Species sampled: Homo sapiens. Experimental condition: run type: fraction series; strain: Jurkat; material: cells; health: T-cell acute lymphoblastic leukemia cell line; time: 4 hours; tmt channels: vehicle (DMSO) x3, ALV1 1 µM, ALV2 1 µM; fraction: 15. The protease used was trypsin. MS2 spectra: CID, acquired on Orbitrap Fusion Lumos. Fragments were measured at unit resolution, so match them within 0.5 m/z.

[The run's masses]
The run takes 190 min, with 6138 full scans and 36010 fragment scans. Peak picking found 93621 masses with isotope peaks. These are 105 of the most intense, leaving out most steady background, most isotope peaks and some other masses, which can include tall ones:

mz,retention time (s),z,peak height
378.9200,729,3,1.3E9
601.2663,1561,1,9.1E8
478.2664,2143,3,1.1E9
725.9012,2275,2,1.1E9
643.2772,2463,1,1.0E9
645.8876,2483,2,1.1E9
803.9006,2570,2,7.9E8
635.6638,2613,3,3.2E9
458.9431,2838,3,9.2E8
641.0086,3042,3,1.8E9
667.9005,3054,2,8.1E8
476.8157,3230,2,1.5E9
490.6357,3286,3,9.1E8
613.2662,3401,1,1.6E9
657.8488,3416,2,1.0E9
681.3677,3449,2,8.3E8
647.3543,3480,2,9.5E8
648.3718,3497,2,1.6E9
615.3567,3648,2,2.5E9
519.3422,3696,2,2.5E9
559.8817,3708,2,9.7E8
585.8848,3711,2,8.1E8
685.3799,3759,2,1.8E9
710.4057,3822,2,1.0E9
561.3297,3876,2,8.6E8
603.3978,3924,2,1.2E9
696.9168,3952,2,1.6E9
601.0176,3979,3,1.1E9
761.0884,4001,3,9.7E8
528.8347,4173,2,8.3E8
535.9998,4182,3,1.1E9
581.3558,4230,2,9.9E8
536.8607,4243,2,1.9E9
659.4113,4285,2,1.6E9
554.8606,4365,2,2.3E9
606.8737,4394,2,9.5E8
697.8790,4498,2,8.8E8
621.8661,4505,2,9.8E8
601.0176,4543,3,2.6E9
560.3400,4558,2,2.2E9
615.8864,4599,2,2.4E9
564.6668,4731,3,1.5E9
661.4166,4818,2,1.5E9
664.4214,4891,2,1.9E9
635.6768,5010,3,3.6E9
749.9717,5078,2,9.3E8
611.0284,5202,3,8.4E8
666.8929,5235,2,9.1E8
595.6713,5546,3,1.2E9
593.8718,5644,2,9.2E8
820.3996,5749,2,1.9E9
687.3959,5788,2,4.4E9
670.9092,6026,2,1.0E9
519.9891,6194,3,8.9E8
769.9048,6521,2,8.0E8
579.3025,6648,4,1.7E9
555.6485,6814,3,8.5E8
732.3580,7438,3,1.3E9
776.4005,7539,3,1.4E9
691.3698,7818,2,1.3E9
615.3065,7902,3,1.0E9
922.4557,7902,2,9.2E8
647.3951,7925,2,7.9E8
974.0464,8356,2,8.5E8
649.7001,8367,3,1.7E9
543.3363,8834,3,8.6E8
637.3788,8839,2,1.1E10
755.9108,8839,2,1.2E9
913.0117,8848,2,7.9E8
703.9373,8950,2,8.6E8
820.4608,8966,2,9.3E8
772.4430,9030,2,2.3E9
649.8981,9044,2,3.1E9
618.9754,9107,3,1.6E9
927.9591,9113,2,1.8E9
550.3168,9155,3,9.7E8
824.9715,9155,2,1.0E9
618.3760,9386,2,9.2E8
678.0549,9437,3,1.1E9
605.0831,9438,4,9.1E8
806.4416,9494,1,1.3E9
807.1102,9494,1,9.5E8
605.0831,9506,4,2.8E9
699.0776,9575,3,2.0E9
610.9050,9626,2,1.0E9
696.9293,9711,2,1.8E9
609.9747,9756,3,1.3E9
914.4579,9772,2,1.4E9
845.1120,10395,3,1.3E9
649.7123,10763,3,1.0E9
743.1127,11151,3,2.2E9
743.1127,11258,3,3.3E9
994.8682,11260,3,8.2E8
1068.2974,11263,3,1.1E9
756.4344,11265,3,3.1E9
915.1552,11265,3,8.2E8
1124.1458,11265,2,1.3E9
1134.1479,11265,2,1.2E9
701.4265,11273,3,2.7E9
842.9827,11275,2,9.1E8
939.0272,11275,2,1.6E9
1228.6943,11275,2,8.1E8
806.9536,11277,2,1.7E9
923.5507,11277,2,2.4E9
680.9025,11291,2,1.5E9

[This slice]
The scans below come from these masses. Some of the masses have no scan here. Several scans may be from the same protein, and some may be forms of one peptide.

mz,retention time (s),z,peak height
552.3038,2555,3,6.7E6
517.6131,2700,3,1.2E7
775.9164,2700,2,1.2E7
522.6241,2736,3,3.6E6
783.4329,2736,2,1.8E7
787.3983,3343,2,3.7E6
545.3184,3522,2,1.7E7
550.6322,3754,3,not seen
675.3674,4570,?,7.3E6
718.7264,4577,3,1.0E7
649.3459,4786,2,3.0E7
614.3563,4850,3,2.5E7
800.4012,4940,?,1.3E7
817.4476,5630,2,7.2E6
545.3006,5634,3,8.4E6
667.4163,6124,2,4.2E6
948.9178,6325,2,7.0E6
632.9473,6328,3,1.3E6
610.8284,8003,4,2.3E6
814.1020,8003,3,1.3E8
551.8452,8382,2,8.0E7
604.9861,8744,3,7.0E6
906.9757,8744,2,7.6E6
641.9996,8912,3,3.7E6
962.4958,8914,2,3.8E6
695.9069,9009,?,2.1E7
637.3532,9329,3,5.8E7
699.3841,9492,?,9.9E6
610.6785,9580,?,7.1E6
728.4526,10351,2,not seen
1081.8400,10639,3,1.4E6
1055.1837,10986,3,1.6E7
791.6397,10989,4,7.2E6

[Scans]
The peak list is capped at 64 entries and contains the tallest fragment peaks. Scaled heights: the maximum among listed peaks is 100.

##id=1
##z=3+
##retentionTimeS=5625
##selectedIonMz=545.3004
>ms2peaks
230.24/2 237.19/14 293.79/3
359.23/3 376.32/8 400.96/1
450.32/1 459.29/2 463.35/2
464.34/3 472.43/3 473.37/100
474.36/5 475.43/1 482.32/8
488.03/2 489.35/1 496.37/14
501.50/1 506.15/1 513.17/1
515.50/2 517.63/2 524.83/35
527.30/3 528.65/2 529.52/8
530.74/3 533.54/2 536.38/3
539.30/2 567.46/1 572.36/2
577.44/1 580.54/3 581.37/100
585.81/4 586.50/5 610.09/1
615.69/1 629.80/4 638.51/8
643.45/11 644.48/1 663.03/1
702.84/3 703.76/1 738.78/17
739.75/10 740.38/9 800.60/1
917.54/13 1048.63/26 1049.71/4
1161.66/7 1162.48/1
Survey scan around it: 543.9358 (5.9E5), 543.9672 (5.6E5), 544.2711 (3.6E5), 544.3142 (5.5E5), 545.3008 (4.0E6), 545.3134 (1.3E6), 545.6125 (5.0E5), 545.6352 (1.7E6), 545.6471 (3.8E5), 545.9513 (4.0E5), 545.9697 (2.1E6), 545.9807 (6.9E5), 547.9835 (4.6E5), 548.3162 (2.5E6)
Potential peptides:
#1 (tmt)-LQDDSEMLPK(tmt) [99%]
From: Nibrin (NBN, O60934)
Assignments: 581.37 b8++, 473.37 y2, 524.83 y7++ or b7++, 1048.63 y7 or b7, 237.19 y2++, 917.54 b6, 376.32 y1, 1161.66 b8, 474.36 y2 isotope, 629.80 b9++, 1162.48 b8 isotope

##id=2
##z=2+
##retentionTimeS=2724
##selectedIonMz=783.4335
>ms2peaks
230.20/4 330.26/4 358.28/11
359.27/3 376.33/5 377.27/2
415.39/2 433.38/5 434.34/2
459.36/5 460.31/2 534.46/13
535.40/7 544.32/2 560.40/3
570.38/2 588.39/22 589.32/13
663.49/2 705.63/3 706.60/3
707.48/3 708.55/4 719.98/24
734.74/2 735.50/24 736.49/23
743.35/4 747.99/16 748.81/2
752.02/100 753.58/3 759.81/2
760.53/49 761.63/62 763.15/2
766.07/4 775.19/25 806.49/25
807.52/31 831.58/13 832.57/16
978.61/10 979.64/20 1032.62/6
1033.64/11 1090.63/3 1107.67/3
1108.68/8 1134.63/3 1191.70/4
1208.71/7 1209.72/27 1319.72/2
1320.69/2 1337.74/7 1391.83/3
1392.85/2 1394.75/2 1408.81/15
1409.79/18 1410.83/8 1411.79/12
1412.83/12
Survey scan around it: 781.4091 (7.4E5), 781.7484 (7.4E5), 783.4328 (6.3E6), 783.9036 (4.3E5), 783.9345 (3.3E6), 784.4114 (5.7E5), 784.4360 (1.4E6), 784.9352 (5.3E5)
Potential peptides:
#1 (tmt)-QTEFAPETGK(tmt) [99%]
From: ARL14 effector protein (ARL14EP, Q8N8R7)
Assignments: 760.53 y5, 806.49 b5, 735.50 b4, 588.39 b3, 534.46 y3, 831.58 y6, 358.28 b1, 978.61 y7, 1208.71 y9, 1032.62 b7, 433.38 y2, 459.36 b2, 376.33 y1, 330.26 a1, 1191.70 y9-NH3, 1107.67 y8, 560.40 a3, 1090.63 y8-NH3, 460.31 b2 isotope, 415.39 y2-H2O, 570.38 b3-H2O, 663.49 y4, 377.27 y1 isotope, 434.34 y2 isotope

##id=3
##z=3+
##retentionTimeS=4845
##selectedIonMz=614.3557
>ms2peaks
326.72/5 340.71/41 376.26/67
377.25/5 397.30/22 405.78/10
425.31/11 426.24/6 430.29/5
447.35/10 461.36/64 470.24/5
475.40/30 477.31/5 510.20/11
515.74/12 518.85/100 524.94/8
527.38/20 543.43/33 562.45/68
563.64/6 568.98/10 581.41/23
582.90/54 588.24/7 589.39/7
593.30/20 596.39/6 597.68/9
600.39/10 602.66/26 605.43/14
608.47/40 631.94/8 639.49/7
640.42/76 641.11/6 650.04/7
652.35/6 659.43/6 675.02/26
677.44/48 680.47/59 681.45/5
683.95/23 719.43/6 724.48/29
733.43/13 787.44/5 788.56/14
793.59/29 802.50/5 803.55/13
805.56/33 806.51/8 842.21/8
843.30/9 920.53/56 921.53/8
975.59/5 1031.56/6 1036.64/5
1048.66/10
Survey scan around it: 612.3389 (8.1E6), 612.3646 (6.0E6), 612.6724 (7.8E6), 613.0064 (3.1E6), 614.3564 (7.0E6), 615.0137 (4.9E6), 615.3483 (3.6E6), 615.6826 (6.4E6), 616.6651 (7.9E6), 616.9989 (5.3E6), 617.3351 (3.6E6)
Potential peptides:
#1 (tmt)-LSLHLQDQDSVK(tmt) [99%]
From: Putative ATP-dependent RNA helicase DHX57 (DHX57, Q6P158)
Assignments: 518.85 b7++, 640.42 b9++, 562.45 y3, 376.26 y1, 680.47 b4, 920.53 y6, 582.90 b8++, 677.44 y4, 340.71 b4++, 608.47 prec-H2O+++, 805.56 y5, 543.43 b3, 475.40 y2, 793.59 b5, 724.48 b11-H2O++, 675.02 b10-H2O++, 683.95 b10++, 581.41 y8++, 397.30 b5++, 788.56 y5-NH3, 733.43 b11++, 1048.66 y7, 806.51 y5 isotope, 524.94 y7++, 650.04 y9++, 659.43 y4-H2O, 563.64 y3 isotope, 1031.56 y7-NH3, 681.45 b4 isotope, 430.29 b2, 787.44 y5-H2O, 1036.64 b7, 377.25 y1 isotope

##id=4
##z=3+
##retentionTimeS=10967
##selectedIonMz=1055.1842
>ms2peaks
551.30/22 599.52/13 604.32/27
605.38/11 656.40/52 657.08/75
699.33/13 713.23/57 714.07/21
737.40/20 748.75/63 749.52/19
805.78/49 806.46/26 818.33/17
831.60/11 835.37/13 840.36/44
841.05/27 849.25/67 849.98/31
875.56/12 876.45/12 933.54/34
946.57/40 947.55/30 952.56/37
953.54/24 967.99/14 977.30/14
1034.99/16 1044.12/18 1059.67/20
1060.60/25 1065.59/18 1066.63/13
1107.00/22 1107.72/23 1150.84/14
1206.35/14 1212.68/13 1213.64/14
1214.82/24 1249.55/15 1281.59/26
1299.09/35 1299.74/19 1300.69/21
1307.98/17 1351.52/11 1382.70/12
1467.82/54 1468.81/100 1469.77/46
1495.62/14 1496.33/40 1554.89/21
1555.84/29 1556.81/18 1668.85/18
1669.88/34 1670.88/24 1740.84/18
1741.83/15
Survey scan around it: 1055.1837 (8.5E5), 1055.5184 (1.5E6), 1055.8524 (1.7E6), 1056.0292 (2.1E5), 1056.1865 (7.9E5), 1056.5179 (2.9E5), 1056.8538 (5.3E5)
Potential peptides:
#1 (tmt)-GDSDTLGALHDLANSPASFLSQSVSSSDR [99%]
From: HAUS augmin-like complex subunit 6 (HAUS6, Q7Z4H7)
Assignments: 849.25 b15++, 748.75 b13++, 713.23 b12++, 1467.82 y14, 656.40 b11++, 805.78 b14++, 946.57 b8, 952.56 y9, 947.55 b8 isotope, 604.32 b4, 953.54 y9 isotope, 1107.00 b20++, 551.30 y5, 1554.89 y15, 1059.67 b9, 737.40 y7, 1299.74 y12, 1065.59 y10, 1668.85 y16, 818.33 b6, 1495.62 b28++ or b13, 835.37 y16++, 1212.68 y11, 1066.63 y10 isotope, 875.56 b7, 605.38 b4 isotope

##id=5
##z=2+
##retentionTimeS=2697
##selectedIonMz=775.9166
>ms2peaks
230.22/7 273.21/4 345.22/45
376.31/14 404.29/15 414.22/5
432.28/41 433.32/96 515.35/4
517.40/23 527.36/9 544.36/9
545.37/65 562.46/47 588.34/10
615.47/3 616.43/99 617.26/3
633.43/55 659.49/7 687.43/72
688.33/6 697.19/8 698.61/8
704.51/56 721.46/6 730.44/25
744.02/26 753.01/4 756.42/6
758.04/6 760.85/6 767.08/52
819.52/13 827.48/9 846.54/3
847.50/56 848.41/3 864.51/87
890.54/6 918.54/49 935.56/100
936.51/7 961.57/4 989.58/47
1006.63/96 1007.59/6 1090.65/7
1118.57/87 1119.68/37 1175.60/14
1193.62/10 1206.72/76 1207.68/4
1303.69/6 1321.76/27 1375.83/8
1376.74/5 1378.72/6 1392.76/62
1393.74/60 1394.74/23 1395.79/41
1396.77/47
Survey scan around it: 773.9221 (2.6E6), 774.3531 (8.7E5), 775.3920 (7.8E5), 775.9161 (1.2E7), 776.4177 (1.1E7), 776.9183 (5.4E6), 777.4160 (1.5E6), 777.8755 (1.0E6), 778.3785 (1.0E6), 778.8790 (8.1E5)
Potential peptides:
#1 (tmt)-DSLAAC(cam)AAEGK(tmt) [99%]
From: Kelch-like protein 7 (KLHL7, Q8IXQ5)
Assignments: 935.56 y7, 616.43 b4, 433.32 y2, 1006.63 y8, 864.51 y6, 1118.57 b9, 1206.72 y10, 687.43 b5, 545.37 b3, 704.51 y5, 847.50 b6, 633.43 y4, 767.08 prec-H2O++, 918.54 b7, 989.58 b8, 562.46 y3, 345.22 b1, 432.28 b2, 1119.68 y9, 517.40 a3, 404.29 a2, 1175.60 b10, 376.31 y1, 819.52 a6, 588.34 a4, 544.36 y3-H2O, 527.36 b3-H2O, 1090.65 a9, 659.49 a5, 936.51 y7 isotope, 1007.59 y8 isotope, 688.33 b5 isotope, 890.54 a7, 414.22 b2-H2O, 1207.68 y10 isotope, 961.57 a8, 617.26 b4 isotope, 615.47 y4-H2O, 846.54 y6-H2O, 848.41 b6 isotope

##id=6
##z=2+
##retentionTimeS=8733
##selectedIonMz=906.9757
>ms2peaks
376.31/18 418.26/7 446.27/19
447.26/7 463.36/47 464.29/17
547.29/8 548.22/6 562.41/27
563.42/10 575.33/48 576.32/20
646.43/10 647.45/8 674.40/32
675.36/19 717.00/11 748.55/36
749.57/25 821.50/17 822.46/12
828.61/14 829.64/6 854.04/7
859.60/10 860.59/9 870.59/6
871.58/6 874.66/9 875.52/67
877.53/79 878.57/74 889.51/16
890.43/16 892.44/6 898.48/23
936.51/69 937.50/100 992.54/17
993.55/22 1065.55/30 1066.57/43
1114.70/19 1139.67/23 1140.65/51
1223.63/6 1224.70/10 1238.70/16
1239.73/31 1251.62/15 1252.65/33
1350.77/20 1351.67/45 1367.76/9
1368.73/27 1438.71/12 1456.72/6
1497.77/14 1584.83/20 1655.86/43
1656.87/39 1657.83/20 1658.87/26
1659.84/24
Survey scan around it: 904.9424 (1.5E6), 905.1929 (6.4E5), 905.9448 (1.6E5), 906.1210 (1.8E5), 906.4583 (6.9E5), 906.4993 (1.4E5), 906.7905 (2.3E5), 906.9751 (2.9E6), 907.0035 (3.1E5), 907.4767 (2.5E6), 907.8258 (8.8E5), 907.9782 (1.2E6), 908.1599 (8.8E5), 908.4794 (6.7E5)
Potential peptides:
#1 (tmt)-SEEVFDEWVSK(tmt) [99%]
From: Oxysterol-binding protein-related protein 3 (OSBPL3, Q9H4L5)
Assignments: 877.53 y5, 936.51 b6, 575.33 b3, 463.36 y2, 748.55 y4, 674.40 b4, 1065.55 b7, 562.41 y3, 1139.67 y7, 1350.77 b9 or y9-NH3, 576.32 b3 isotope, 446.27 b2, 675.36 b4 isotope, 376.31 y1, 821.50 b5, 992.54 y6, 464.29 y2 isotope, 1238.70 y8, 1251.62 b8, 859.60 y5-H2O, 646.43 a4, 563.42 y3 isotope, 1367.76 y9, 547.29 a3, 447.26 b2 isotope, 418.26 a2, 1223.63 a8

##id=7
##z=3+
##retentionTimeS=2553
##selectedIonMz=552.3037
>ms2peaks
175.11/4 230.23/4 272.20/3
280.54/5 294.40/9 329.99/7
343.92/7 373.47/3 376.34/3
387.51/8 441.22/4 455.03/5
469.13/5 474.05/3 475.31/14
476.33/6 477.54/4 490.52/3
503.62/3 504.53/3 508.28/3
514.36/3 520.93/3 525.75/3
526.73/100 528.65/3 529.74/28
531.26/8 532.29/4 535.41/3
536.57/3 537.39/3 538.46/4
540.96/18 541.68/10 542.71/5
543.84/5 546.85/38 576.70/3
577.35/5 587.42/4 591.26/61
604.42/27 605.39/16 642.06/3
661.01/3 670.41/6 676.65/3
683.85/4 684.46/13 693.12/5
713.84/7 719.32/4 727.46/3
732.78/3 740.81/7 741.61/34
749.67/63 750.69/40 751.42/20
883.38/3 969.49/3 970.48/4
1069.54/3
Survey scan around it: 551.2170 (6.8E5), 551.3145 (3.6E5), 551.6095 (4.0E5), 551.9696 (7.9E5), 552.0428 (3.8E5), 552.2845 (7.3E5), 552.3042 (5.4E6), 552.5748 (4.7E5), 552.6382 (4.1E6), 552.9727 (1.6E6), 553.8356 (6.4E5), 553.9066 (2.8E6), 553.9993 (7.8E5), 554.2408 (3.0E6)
Potential peptides:
#1 (tmt)-K(tmt)VSYDEWNR [99%]
From: Glycogen debranching enzyme (AGL, P35573)
Assignments: 526.73 b5++, 591.26 b6++, 604.42 y4, 475.31 y3, 294.40 b1++, 476.33 y3 isotope, 683.85 b7++, 587.42 b1, 175.11 y1, 719.32 y5, 969.49 y7

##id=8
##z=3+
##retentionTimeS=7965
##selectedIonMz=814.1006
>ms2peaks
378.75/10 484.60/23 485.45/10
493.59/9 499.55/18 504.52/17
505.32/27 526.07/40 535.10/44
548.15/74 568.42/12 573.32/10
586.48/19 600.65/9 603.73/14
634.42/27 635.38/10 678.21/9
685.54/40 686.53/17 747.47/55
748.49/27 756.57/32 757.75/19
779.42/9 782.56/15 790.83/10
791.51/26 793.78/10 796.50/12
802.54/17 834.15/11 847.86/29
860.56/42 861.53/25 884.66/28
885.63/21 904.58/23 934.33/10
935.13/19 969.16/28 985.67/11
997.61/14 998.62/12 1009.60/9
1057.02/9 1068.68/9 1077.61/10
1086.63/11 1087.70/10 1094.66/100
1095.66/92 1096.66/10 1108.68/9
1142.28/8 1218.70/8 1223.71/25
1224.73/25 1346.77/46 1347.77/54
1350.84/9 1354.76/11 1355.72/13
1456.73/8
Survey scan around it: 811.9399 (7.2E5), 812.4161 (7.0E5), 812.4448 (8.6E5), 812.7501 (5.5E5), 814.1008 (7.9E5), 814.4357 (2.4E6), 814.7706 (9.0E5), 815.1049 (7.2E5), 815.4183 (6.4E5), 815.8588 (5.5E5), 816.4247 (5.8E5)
Potential peptides:
#1 (tmt)-VGVTVAQTTMEPHLLEAC(cam)VR [99%]
From: Glutamine--tRNA ligase (QARS1, P47897)
Assignments: 1094.66 y9, 548.15 y9++, 747.47 y6, 1346.77 b11, 860.56 y7, 685.54 b5, 756.57 b6, 847.86 b14++, 884.66 b7, 505.32 y4, 748.49 y6 isotope, 634.42 y5, 861.53 y7 isotope, 1223.71 y10, 586.48 b4, 757.75 b6 isotope, 499.55 y8++, 686.53 b5 isotope, 997.61 y8, 568.42 b4-H2O, 834.15 y14-H2O++, 1086.63 b9, 985.67 b8, 1354.76 y11, 635.38 y5 isotope, 1077.61 y9-NH3, 1068.68 b9-H2O, 600.65 b10-H2O++, 678.21 y11++

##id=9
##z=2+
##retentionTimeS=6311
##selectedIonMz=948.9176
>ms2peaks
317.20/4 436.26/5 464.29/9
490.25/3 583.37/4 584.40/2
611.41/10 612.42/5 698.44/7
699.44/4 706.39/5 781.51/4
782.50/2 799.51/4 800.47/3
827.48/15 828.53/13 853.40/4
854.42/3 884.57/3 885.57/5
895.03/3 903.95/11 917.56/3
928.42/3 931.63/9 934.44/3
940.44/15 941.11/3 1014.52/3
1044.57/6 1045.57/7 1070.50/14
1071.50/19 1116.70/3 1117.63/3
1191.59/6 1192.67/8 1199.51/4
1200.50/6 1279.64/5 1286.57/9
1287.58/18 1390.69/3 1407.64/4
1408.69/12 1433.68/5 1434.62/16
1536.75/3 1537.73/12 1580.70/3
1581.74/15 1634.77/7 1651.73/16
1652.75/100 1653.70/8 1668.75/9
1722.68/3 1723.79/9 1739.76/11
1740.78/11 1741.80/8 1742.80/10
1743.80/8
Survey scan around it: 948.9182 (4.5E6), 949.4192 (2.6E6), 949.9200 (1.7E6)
Potential peptides:
#1 (tmt)-SFFSEGC(cam)FSEEDAR [99%]
From: SH3 domain and tetratricopeptide repeat-containing protein 1 (SH3TC1, Q8TE82)
Assignments: 1651.73 b12, 827.48 b5, 1070.50 y9, 611.41 b3, 1286.57 y11, 464.29 b2, 698.44 b4, 1191.59 b8, 1044.57 b7, 706.39 y6, 612.42 b3 isotope, 1433.68 y12, 436.26 a2, 317.20 b1, 1407.64 b10, 799.51 a5, 583.37 a3, 1199.51 y10, 853.40 y7, 490.25 y4, 884.57 b6, 1536.75 b11, 1722.68 b13, 1580.70 y13

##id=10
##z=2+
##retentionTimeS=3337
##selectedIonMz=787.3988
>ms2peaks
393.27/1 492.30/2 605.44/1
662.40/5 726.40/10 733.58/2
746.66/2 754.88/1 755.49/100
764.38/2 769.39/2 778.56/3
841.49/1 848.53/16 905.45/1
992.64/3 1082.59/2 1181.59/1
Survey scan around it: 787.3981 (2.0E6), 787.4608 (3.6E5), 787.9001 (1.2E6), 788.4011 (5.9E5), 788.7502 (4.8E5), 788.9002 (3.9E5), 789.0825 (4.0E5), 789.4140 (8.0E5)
Potential peptides:
#1 (tmt)-YVLQDGSPYM(ox)R [99%]
From: Putative ATP-dependent RNA helicase DHX57 (DHX57, Q6P158)
Assignments: 848.53 b5, 726.40 y6, 992.64 b7, 778.56 prec-H2O++, 605.44 b3, 393.27 b1

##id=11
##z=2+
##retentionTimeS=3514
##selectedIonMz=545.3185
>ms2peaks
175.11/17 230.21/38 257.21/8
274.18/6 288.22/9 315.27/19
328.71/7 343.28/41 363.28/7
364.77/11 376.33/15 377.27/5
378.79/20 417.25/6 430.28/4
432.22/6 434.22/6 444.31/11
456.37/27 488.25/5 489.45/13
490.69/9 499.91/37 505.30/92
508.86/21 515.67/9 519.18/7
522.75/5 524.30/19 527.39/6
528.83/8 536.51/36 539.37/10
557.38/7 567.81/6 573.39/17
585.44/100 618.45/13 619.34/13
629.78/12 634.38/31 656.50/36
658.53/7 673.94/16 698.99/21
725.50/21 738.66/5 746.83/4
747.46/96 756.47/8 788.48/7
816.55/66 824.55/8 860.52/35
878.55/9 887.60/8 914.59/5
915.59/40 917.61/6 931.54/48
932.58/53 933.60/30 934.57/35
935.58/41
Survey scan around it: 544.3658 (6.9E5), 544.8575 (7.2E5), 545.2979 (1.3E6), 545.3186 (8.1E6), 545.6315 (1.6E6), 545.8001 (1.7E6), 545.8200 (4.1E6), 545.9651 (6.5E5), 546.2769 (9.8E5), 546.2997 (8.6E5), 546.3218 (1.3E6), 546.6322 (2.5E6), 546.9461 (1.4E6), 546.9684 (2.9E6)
Relative to scan 8, this peptide measures about 1350.66 Da lighter. Shared peaks include scan 8's y4, y5 and y6.
Potential peptides:
#1 (tmt)-LLEAC(cam)VR [99%]
From: Glutamine--tRNA ligase (QARS1, P47897)
Assignments: 585.44 b3, 747.46 y6, 505.30 y4, 816.55 b5, 343.28 b1, 915.59 b6, 536.51 prec-H2O++, 656.50 b4, 634.38 y5, 456.37 b2, 315.27 a1, 175.11 y1, 257.21 y2-NH3, 887.60 a6, 557.38 a3, 788.48 a5, 417.25 y3-NH3, 274.18 y2, 434.22 y3, 488.25 y4-NH3

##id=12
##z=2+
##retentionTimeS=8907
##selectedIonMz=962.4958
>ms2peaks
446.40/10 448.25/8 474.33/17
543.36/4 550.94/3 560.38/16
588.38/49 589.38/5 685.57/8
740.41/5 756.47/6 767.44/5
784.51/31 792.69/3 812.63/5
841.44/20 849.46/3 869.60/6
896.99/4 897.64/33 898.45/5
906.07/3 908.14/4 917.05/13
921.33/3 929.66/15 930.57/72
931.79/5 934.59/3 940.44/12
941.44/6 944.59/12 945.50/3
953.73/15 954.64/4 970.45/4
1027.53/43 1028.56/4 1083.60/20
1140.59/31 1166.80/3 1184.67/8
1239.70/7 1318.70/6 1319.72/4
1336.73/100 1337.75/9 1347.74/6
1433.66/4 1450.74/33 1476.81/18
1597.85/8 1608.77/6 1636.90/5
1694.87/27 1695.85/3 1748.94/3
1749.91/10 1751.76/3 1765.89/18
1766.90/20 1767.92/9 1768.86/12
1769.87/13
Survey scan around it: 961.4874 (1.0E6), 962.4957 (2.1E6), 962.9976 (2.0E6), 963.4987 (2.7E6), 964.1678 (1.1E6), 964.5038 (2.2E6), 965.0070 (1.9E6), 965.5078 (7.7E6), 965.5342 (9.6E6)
Potential peptides:
#1 (tmt)-PFNPVLGETYEC(cam)IR [99%]
From: Oxysterol-binding protein-related protein 3 (OSBPL3, Q9H4L5) (or a close relative)
Assignments: 1336.73 y11, 588.38 b3, 1027.53 y8, 897.64 b6, 1450.74 y12, 1140.59 y9, 784.51 b5, 841.44 y6, 1083.60 b8, 1476.81 b11, 474.33 b2, 560.38 a3, 953.73 prec-H2O++, 446.40 a2, 1749.91 b13, 1337.75 y11 isotope, 1597.85 y13, 448.25 y3, 1184.67 b9, 685.57 b4, 1239.70 y10, 1318.70 y11-H2O, 756.47 a5, 869.60 a6, 1608.77 a12, 1347.74 b10, 589.38 b3 isotope, 898.45 b6 isotope, 1636.90 b12, 740.41 y5, 767.44 b5-NH3, 1028.56 y8 isotope, 1433.66 y12-NH3, 954.64 b7, 970.45 y7, 1166.80 b9-H2O

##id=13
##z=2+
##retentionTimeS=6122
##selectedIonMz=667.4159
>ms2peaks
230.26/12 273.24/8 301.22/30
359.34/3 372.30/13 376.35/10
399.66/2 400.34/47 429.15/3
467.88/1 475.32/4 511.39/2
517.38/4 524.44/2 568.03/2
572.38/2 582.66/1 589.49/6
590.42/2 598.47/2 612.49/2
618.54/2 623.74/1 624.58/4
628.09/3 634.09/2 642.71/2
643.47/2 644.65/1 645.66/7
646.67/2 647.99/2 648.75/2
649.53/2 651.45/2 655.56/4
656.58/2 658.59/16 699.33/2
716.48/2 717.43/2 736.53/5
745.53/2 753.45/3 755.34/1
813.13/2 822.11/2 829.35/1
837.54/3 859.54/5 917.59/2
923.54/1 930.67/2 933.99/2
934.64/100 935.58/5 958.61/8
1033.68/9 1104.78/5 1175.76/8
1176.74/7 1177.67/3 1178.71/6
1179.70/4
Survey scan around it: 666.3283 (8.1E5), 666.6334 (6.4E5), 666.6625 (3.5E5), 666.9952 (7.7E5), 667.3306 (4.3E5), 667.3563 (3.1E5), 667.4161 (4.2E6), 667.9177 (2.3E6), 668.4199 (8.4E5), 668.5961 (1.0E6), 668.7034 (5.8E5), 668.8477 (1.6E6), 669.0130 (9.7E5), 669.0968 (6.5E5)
Potential peptides:
#1 (tmt)-AVPTFNVK(tmt) [99%]
From: KH homology domain-containing protein 4 (KHDC4, Q7Z7F0)
Assignments: 934.64 y6, 400.34 b2, 301.22 b1, 658.59 prec-H2O++, 372.30 a2, 376.35 y1, 1033.68 y7, 273.24 a1, 958.61 b7, 589.49 y3, 859.54 b6, 935.58 y6 isotope, 736.53 y4, 475.32 y2, 517.38 y7++, 837.54 y5, 359.34 y1-NH3, 745.53 b5, 598.47 b4, 917.59 y6-NH3, 590.42 y3 isotope

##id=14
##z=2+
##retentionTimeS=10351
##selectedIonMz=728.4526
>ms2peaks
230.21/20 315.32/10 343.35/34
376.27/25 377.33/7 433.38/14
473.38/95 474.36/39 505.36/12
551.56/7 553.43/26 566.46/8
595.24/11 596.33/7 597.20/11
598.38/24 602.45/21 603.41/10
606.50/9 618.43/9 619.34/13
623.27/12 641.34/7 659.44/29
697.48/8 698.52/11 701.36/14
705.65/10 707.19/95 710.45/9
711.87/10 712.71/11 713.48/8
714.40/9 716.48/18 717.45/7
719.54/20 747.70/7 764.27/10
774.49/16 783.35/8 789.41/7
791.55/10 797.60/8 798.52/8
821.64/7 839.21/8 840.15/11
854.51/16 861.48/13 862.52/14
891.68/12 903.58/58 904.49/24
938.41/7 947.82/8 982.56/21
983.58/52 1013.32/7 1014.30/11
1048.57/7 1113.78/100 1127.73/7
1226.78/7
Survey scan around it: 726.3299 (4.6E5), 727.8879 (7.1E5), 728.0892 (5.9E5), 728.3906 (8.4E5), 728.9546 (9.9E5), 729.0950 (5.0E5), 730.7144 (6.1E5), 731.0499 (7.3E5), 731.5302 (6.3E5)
Potential peptides:
#1 (tmt)-LPIPFPEGK(tmt) [95%]
From: Serine/threonine-protein kinase VRK2 (VRK2, Q86Y07)
Assignments: 1113.78 y8, 903.58 y6, 343.35 b1, 659.44 y4, 553.43 b3, 376.27 y1, 904.49 y6 isotope, 719.54 prec-H2O++, 433.38 y2, 315.32 a1, 797.60 b5, 789.41 y5-NH3, 641.34 y4-H2O, 377.33 y1 isotope

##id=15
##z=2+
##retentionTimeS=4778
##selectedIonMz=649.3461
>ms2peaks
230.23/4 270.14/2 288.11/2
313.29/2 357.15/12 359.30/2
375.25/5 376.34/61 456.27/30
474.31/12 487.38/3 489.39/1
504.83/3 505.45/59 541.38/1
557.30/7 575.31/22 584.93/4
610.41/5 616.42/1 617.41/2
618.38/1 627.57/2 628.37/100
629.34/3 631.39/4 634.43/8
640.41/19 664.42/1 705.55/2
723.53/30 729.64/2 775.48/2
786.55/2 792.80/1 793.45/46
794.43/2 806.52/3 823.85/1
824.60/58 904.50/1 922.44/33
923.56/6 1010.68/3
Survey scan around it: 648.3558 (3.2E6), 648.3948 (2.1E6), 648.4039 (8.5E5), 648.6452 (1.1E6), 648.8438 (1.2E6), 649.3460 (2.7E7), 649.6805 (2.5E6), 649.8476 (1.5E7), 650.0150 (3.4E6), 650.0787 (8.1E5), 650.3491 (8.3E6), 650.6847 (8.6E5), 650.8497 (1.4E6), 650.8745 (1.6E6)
Potential peptides:
#1 (ac)-SSASVTAFEK(tmt) [99%]
From: HAUS augmin-like complex subunit 6 (HAUS6, Q7Z4H7)
Assignments: 628.37 b7-H2O, 376.34 y1, 505.45 y2, 824.60 y5, 793.45 b8, 922.44 b9, 456.27 b5-H2O, 723.53 y4, 575.31 b6, 640.41 prec-H2O++, 474.31 b5, 357.15 b4-H2O, 634.43 y3-H2O, 557.30 b6-H2O, 375.25 b4, 584.93 y9++, 1010.68 y7, 806.52 y5-H2O, 629.34 b7-H2O isotope, 487.38 y2-H2O, 288.11 b3, 705.55 y4-H2O, 794.43 b8 isotope, 775.48 b8-H2O, 904.50 b9-H2O

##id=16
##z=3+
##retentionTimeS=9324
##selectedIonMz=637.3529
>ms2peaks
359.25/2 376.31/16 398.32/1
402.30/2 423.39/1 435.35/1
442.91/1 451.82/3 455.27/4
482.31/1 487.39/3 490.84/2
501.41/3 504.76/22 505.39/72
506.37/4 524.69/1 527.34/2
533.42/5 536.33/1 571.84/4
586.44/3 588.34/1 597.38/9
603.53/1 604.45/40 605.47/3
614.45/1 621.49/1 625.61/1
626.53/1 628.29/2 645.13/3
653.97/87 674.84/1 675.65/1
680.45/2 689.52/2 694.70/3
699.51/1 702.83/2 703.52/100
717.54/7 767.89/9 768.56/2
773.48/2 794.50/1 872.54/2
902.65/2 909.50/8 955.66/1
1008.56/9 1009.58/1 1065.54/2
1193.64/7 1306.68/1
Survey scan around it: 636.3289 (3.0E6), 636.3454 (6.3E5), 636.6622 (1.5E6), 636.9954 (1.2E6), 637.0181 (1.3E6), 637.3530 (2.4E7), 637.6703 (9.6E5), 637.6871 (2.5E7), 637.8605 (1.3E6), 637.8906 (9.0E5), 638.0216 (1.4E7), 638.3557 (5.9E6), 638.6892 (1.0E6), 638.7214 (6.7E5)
Potential peptides:
#1 (tmt)-YTWNDVGQLVEK(tmt) [99%]
From: Glycogen debranching enzyme (AGL, P35573)
Assignments: 703.52 b10++, 653.97 b9++, 505.39 y2, 604.45 y3, 504.76 b6++, 376.31 y1, 597.38 b8++, 767.89 b11++, 1008.56 b6, 909.50 b5, 717.54 y4, 1193.64 b8, 533.42 b7++, 455.27 b5++, 506.37 y2 isotope, 605.47 y3 isotope, 501.41 y7++, 487.39 y2-H2O, 586.44 y3-H2O, 645.13 b9-H2O++, 451.82 y6++, 902.65 y6, 1065.54 b7, 1009.58 b6 isotope, 1306.68 b9

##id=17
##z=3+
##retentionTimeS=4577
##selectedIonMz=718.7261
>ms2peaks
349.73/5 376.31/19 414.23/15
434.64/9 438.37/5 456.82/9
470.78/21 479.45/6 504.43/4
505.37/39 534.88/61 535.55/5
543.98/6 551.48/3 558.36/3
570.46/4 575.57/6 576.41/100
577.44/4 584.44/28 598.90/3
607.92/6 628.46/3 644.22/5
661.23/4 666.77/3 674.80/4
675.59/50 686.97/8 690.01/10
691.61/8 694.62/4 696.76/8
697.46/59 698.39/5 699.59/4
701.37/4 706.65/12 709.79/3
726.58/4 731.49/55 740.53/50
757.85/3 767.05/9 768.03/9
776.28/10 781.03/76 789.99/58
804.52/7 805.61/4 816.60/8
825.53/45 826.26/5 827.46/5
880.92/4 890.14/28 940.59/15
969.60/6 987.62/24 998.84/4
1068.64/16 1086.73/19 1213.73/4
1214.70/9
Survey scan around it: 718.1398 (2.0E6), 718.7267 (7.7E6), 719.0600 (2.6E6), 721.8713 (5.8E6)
Potential peptides:
#1 (tmt)-AHLM(ox)EIQVN(-nh3)GGTVAEK(tmt) [70%]
From: Large ribosomal subunit protein uL3 (RPL3, P39023), if the peptide is right
Assignments: 576.41 y3, 781.03 b13-H2O++, 534.88 b7++, 789.99 b13++, 731.49 b12-H2O++, 740.53 b12++, 675.59 y4, 825.53 b14++, 505.37 y2, 890.14 b15++, 584.44 b8++, 987.62 y8, 470.78 b6++, 1086.73 y9, 376.31 y1, 1068.64 b7, 940.59 b6, 414.23 b5++, 690.01 b11++, 1214.70 y10, 816.60 b14-H2O++ or y6-NH3, 543.98 y9++, 607.92 y10++, 969.60 y8-H2O, 438.37 b2, 349.73 b4++, 577.44 y3 isotope, 558.36 y3-H2O, 551.48 b3, 598.90 y10-H2O++

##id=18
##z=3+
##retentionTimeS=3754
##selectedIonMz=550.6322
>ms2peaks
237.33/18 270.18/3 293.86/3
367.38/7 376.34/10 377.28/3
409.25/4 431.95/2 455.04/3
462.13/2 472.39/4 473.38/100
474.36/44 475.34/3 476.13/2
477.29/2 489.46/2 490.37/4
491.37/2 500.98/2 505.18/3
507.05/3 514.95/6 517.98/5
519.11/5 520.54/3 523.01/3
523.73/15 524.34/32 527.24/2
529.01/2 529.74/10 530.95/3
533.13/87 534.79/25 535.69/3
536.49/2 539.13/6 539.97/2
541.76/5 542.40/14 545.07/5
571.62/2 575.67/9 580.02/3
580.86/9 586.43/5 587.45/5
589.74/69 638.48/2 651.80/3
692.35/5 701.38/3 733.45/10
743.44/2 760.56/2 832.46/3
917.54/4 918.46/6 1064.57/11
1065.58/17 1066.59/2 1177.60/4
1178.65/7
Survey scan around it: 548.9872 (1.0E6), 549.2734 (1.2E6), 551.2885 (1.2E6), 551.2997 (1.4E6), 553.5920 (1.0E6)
Against scan 1, this peptide measures about 16.00 Da heavier. Recurring here: scan 1's b6, y1, y2 and y2++. Moved by the same mass, divided by the ion's charge: scan 1's b8 to 1177.60, b8++ to 589.74.
Potential peptides:
#1 (tmt)-LQDDSEM(ox)LPK(tmt) [99%]
From: Nibrin (NBN, O60934)
Assignments: 473.38 y2, 533.13 y7++ or b7++, 589.74 b8++, 237.33 y2++, 523.73 b7-H2O++ or y7-H2O++, 1064.57 y7 or b7, 733.45 y4, 376.34 y1, 367.38 y4++, 1177.60 b8, 917.54 b6, 377.28 y1 isotope, 701.38 b4, 431.95 y5++

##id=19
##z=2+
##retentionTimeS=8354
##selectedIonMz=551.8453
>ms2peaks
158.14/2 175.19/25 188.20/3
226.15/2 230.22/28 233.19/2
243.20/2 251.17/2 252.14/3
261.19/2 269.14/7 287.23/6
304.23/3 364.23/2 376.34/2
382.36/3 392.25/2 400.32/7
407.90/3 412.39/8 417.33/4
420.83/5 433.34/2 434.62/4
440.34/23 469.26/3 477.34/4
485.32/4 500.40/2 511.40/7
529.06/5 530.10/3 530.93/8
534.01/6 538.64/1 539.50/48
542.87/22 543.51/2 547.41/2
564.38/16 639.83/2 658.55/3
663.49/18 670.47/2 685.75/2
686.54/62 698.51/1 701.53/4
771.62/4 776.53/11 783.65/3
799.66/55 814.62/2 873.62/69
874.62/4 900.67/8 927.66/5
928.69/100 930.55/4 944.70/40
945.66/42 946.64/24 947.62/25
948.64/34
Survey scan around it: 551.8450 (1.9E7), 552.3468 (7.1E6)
Potential peptides:
#1 (tmt)-PIVFIER [95%]
From: Glutamine--tRNA ligase (QARS1, P47897) (or a close relative)
Assignments: 928.69 b6, 686.54 b4, 799.66 b5, 539.50 b3, 175.19 y1, 440.34 b2, 542.87 prec-H2O++, 663.49 y5, 564.38 y4, 776.53 y6, 412.39 a2, 900.67 a6, 400.32 y3-NH3, 511.40 a3, 287.23 y2-NH3, 771.62 a5, 417.33 y3, 658.55 a4, 304.23 y2

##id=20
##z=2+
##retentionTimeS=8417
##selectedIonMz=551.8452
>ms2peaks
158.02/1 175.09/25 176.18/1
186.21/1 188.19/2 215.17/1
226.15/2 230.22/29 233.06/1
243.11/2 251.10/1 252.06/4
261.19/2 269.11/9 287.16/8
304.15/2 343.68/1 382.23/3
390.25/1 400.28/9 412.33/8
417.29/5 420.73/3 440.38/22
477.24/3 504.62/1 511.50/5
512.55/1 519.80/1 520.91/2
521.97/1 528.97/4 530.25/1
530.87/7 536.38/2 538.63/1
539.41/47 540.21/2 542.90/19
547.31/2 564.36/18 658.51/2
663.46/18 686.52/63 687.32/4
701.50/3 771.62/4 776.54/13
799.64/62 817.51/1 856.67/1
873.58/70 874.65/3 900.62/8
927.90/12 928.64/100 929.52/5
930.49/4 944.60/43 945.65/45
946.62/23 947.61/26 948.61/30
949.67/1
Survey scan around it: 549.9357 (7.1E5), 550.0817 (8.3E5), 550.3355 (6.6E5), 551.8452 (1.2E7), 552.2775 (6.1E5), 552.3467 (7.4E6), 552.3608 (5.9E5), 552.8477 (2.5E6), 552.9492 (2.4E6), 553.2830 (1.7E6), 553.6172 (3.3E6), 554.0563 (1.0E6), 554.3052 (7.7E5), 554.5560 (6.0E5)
The same precursor as scan 19. Shared peaks include that scan's b5, b6, y1, y2, y3, y4, y5 and y6.
Potential peptides:
#1 (tmt)-PIVFIER [95%]
From: Glutamine--tRNA ligase (QARS1, P47897) (or a close relative)
Assignments: 928.64 b6, 686.52 b4, 799.64 b5, 539.41 b3, 175.09 y1, 440.38 b2, 542.90 prec-H2O++, 663.46 y5, 564.36 y4, 776.54 y6, 400.28 y3-NH3, 900.62 a6, 412.33 a2, 287.16 y2-NH3, 511.50 a3, 929.52 b6 isotope, 417.29 y3, 771.62 a5, 658.51 a4, 547.31 y4-NH3, 304.15 y2

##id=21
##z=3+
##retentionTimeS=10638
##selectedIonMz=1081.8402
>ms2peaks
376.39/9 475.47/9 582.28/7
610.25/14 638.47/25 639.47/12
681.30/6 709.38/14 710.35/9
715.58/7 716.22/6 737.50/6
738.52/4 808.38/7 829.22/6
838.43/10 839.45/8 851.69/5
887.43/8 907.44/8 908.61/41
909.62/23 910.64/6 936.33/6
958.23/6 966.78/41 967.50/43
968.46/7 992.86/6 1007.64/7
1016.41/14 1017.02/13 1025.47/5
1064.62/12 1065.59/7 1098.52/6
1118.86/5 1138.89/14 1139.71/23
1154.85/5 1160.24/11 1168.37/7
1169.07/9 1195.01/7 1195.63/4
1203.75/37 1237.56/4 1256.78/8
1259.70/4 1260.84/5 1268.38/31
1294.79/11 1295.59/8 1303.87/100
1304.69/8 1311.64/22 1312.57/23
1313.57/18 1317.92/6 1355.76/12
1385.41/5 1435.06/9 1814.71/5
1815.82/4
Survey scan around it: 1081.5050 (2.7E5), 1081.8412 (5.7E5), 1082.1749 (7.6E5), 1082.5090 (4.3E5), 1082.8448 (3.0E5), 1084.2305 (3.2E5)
Potential peptides: no peptide assigned

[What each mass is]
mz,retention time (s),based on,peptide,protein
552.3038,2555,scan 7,(tmt)-K(tmt)VSYDEWNR,AGL
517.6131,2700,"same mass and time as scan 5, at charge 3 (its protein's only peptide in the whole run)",(tmt)-DSLAAC(cam)AAEGK(tmt),KLHL7 (rests on one peptide)
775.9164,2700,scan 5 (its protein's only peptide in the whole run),(tmt)-DSLAAC(cam)AAEGK(tmt),KLHL7 (rests on one peptide)
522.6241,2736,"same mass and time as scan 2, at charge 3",(tmt)-QTEFAPETGK(tmt),ARL14EP
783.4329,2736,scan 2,(tmt)-QTEFAPETGK(tmt),ARL14EP
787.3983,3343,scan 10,(tmt)-YVLQDGSPYM(ox)R,DHX57
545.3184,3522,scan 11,(tmt)-LLEAC(cam)VR,QARS1
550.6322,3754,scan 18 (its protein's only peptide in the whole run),(tmt)-LQDDSEM(ox)LPK(tmt),NBN (rests on one peptide)
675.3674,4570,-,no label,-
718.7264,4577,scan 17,(tmt)-AHLM(ox)EIQVN(-nh3)GGTVAEK(tmt) (uncertain),"RPL3, if the peptide is right"
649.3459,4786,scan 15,(ac)-SSASVTAFEK(tmt),HAUS6
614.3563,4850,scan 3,(tmt)-LSLHLQDQDSVK(tmt),DHX57
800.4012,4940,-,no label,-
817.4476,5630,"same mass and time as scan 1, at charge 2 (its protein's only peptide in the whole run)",(tmt)-LQDDSEMLPK(tmt),NBN (rests on one peptide)
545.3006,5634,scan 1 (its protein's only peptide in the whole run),(tmt)-LQDDSEMLPK(tmt),NBN (rests on one peptide)
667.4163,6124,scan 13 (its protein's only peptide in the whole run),(tmt)-AVPTFNVK(tmt),KHDC4 (rests on one peptide)
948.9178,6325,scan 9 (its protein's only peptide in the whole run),(tmt)-SFFSEGC(cam)FSEEDAR,SH3TC1 (rests on one peptide)
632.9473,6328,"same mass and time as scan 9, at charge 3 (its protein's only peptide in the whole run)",(tmt)-SFFSEGC(cam)FSEEDAR,SH3TC1 (rests on one peptide)
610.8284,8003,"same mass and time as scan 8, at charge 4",(tmt)-VGVTVAQTTMEPHLLEAC(cam)VR,QARS1
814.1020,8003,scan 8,(tmt)-VGVTVAQTTMEPHLLEAC(cam)VR,QARS1
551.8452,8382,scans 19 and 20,(tmt)-PIVFIER,QARS1 (or a close relative)
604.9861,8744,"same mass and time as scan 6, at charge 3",(tmt)-SEEVFDEWVSK(tmt),OSBPL3
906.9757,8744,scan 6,(tmt)-SEEVFDEWVSK(tmt),OSBPL3
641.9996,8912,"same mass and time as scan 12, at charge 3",(tmt)-PFNPVLGETYEC(cam)IR,OSBPL3 (or a close relative)
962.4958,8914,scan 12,(tmt)-PFNPVLGETYEC(cam)IR,OSBPL3 (or a close relative)
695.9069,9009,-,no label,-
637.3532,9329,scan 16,(tmt)-YTWNDVGQLVEK(tmt),AGL
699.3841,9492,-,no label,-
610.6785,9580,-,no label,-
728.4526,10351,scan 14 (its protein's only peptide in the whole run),(tmt)-LPIPFPEGK(tmt),VRK2 (rests on one peptide)
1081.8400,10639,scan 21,no label,-
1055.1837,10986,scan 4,(tmt)-GDSDTLGALHDLANSPASFLSQSVSSSDR,HAUS6
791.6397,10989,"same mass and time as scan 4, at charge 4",(tmt)-GDSDTLGALHDLANSPASFLSQSVSSSDR,HAUS6

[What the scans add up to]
- Scans 3 and 10: 2 peptides of Putative ATP-dependent RNA helicase DHX57 (DHX57, Q6P158). These scans cover residues 741-751 and 779-790 of its 1386 residues.
- Scans 4 and 15: 2 peptides of HAUS augmin-like complex subunit 6 (HAUS6, Q7Z4H7). These scans cover residues 2-11 and 445-473 of its 955 residues.
- Scans 6 and 12: 2 peptides of Oxysterol-binding protein-related protein 3 (OSBPL3, Q9H4L5). These scans cover residues 130-140 and 604-617 of its 887 residues. 1 of the peptides could also come from a close relative.
- Scans 7 and 16: 2 peptides of Glycogen debranching enzyme (AGL, P35573). These scans cover residues 192-203 and 1321-1329 of its 1532 residues.
- Scans 8, 11, 19 and 20: 3 peptides of Glutamine--tRNA ligase (QARS1, P47897). These scans cover residues 539-558 and 610-616 of its 775 residues. 1 of the peptides could also come from a close relative.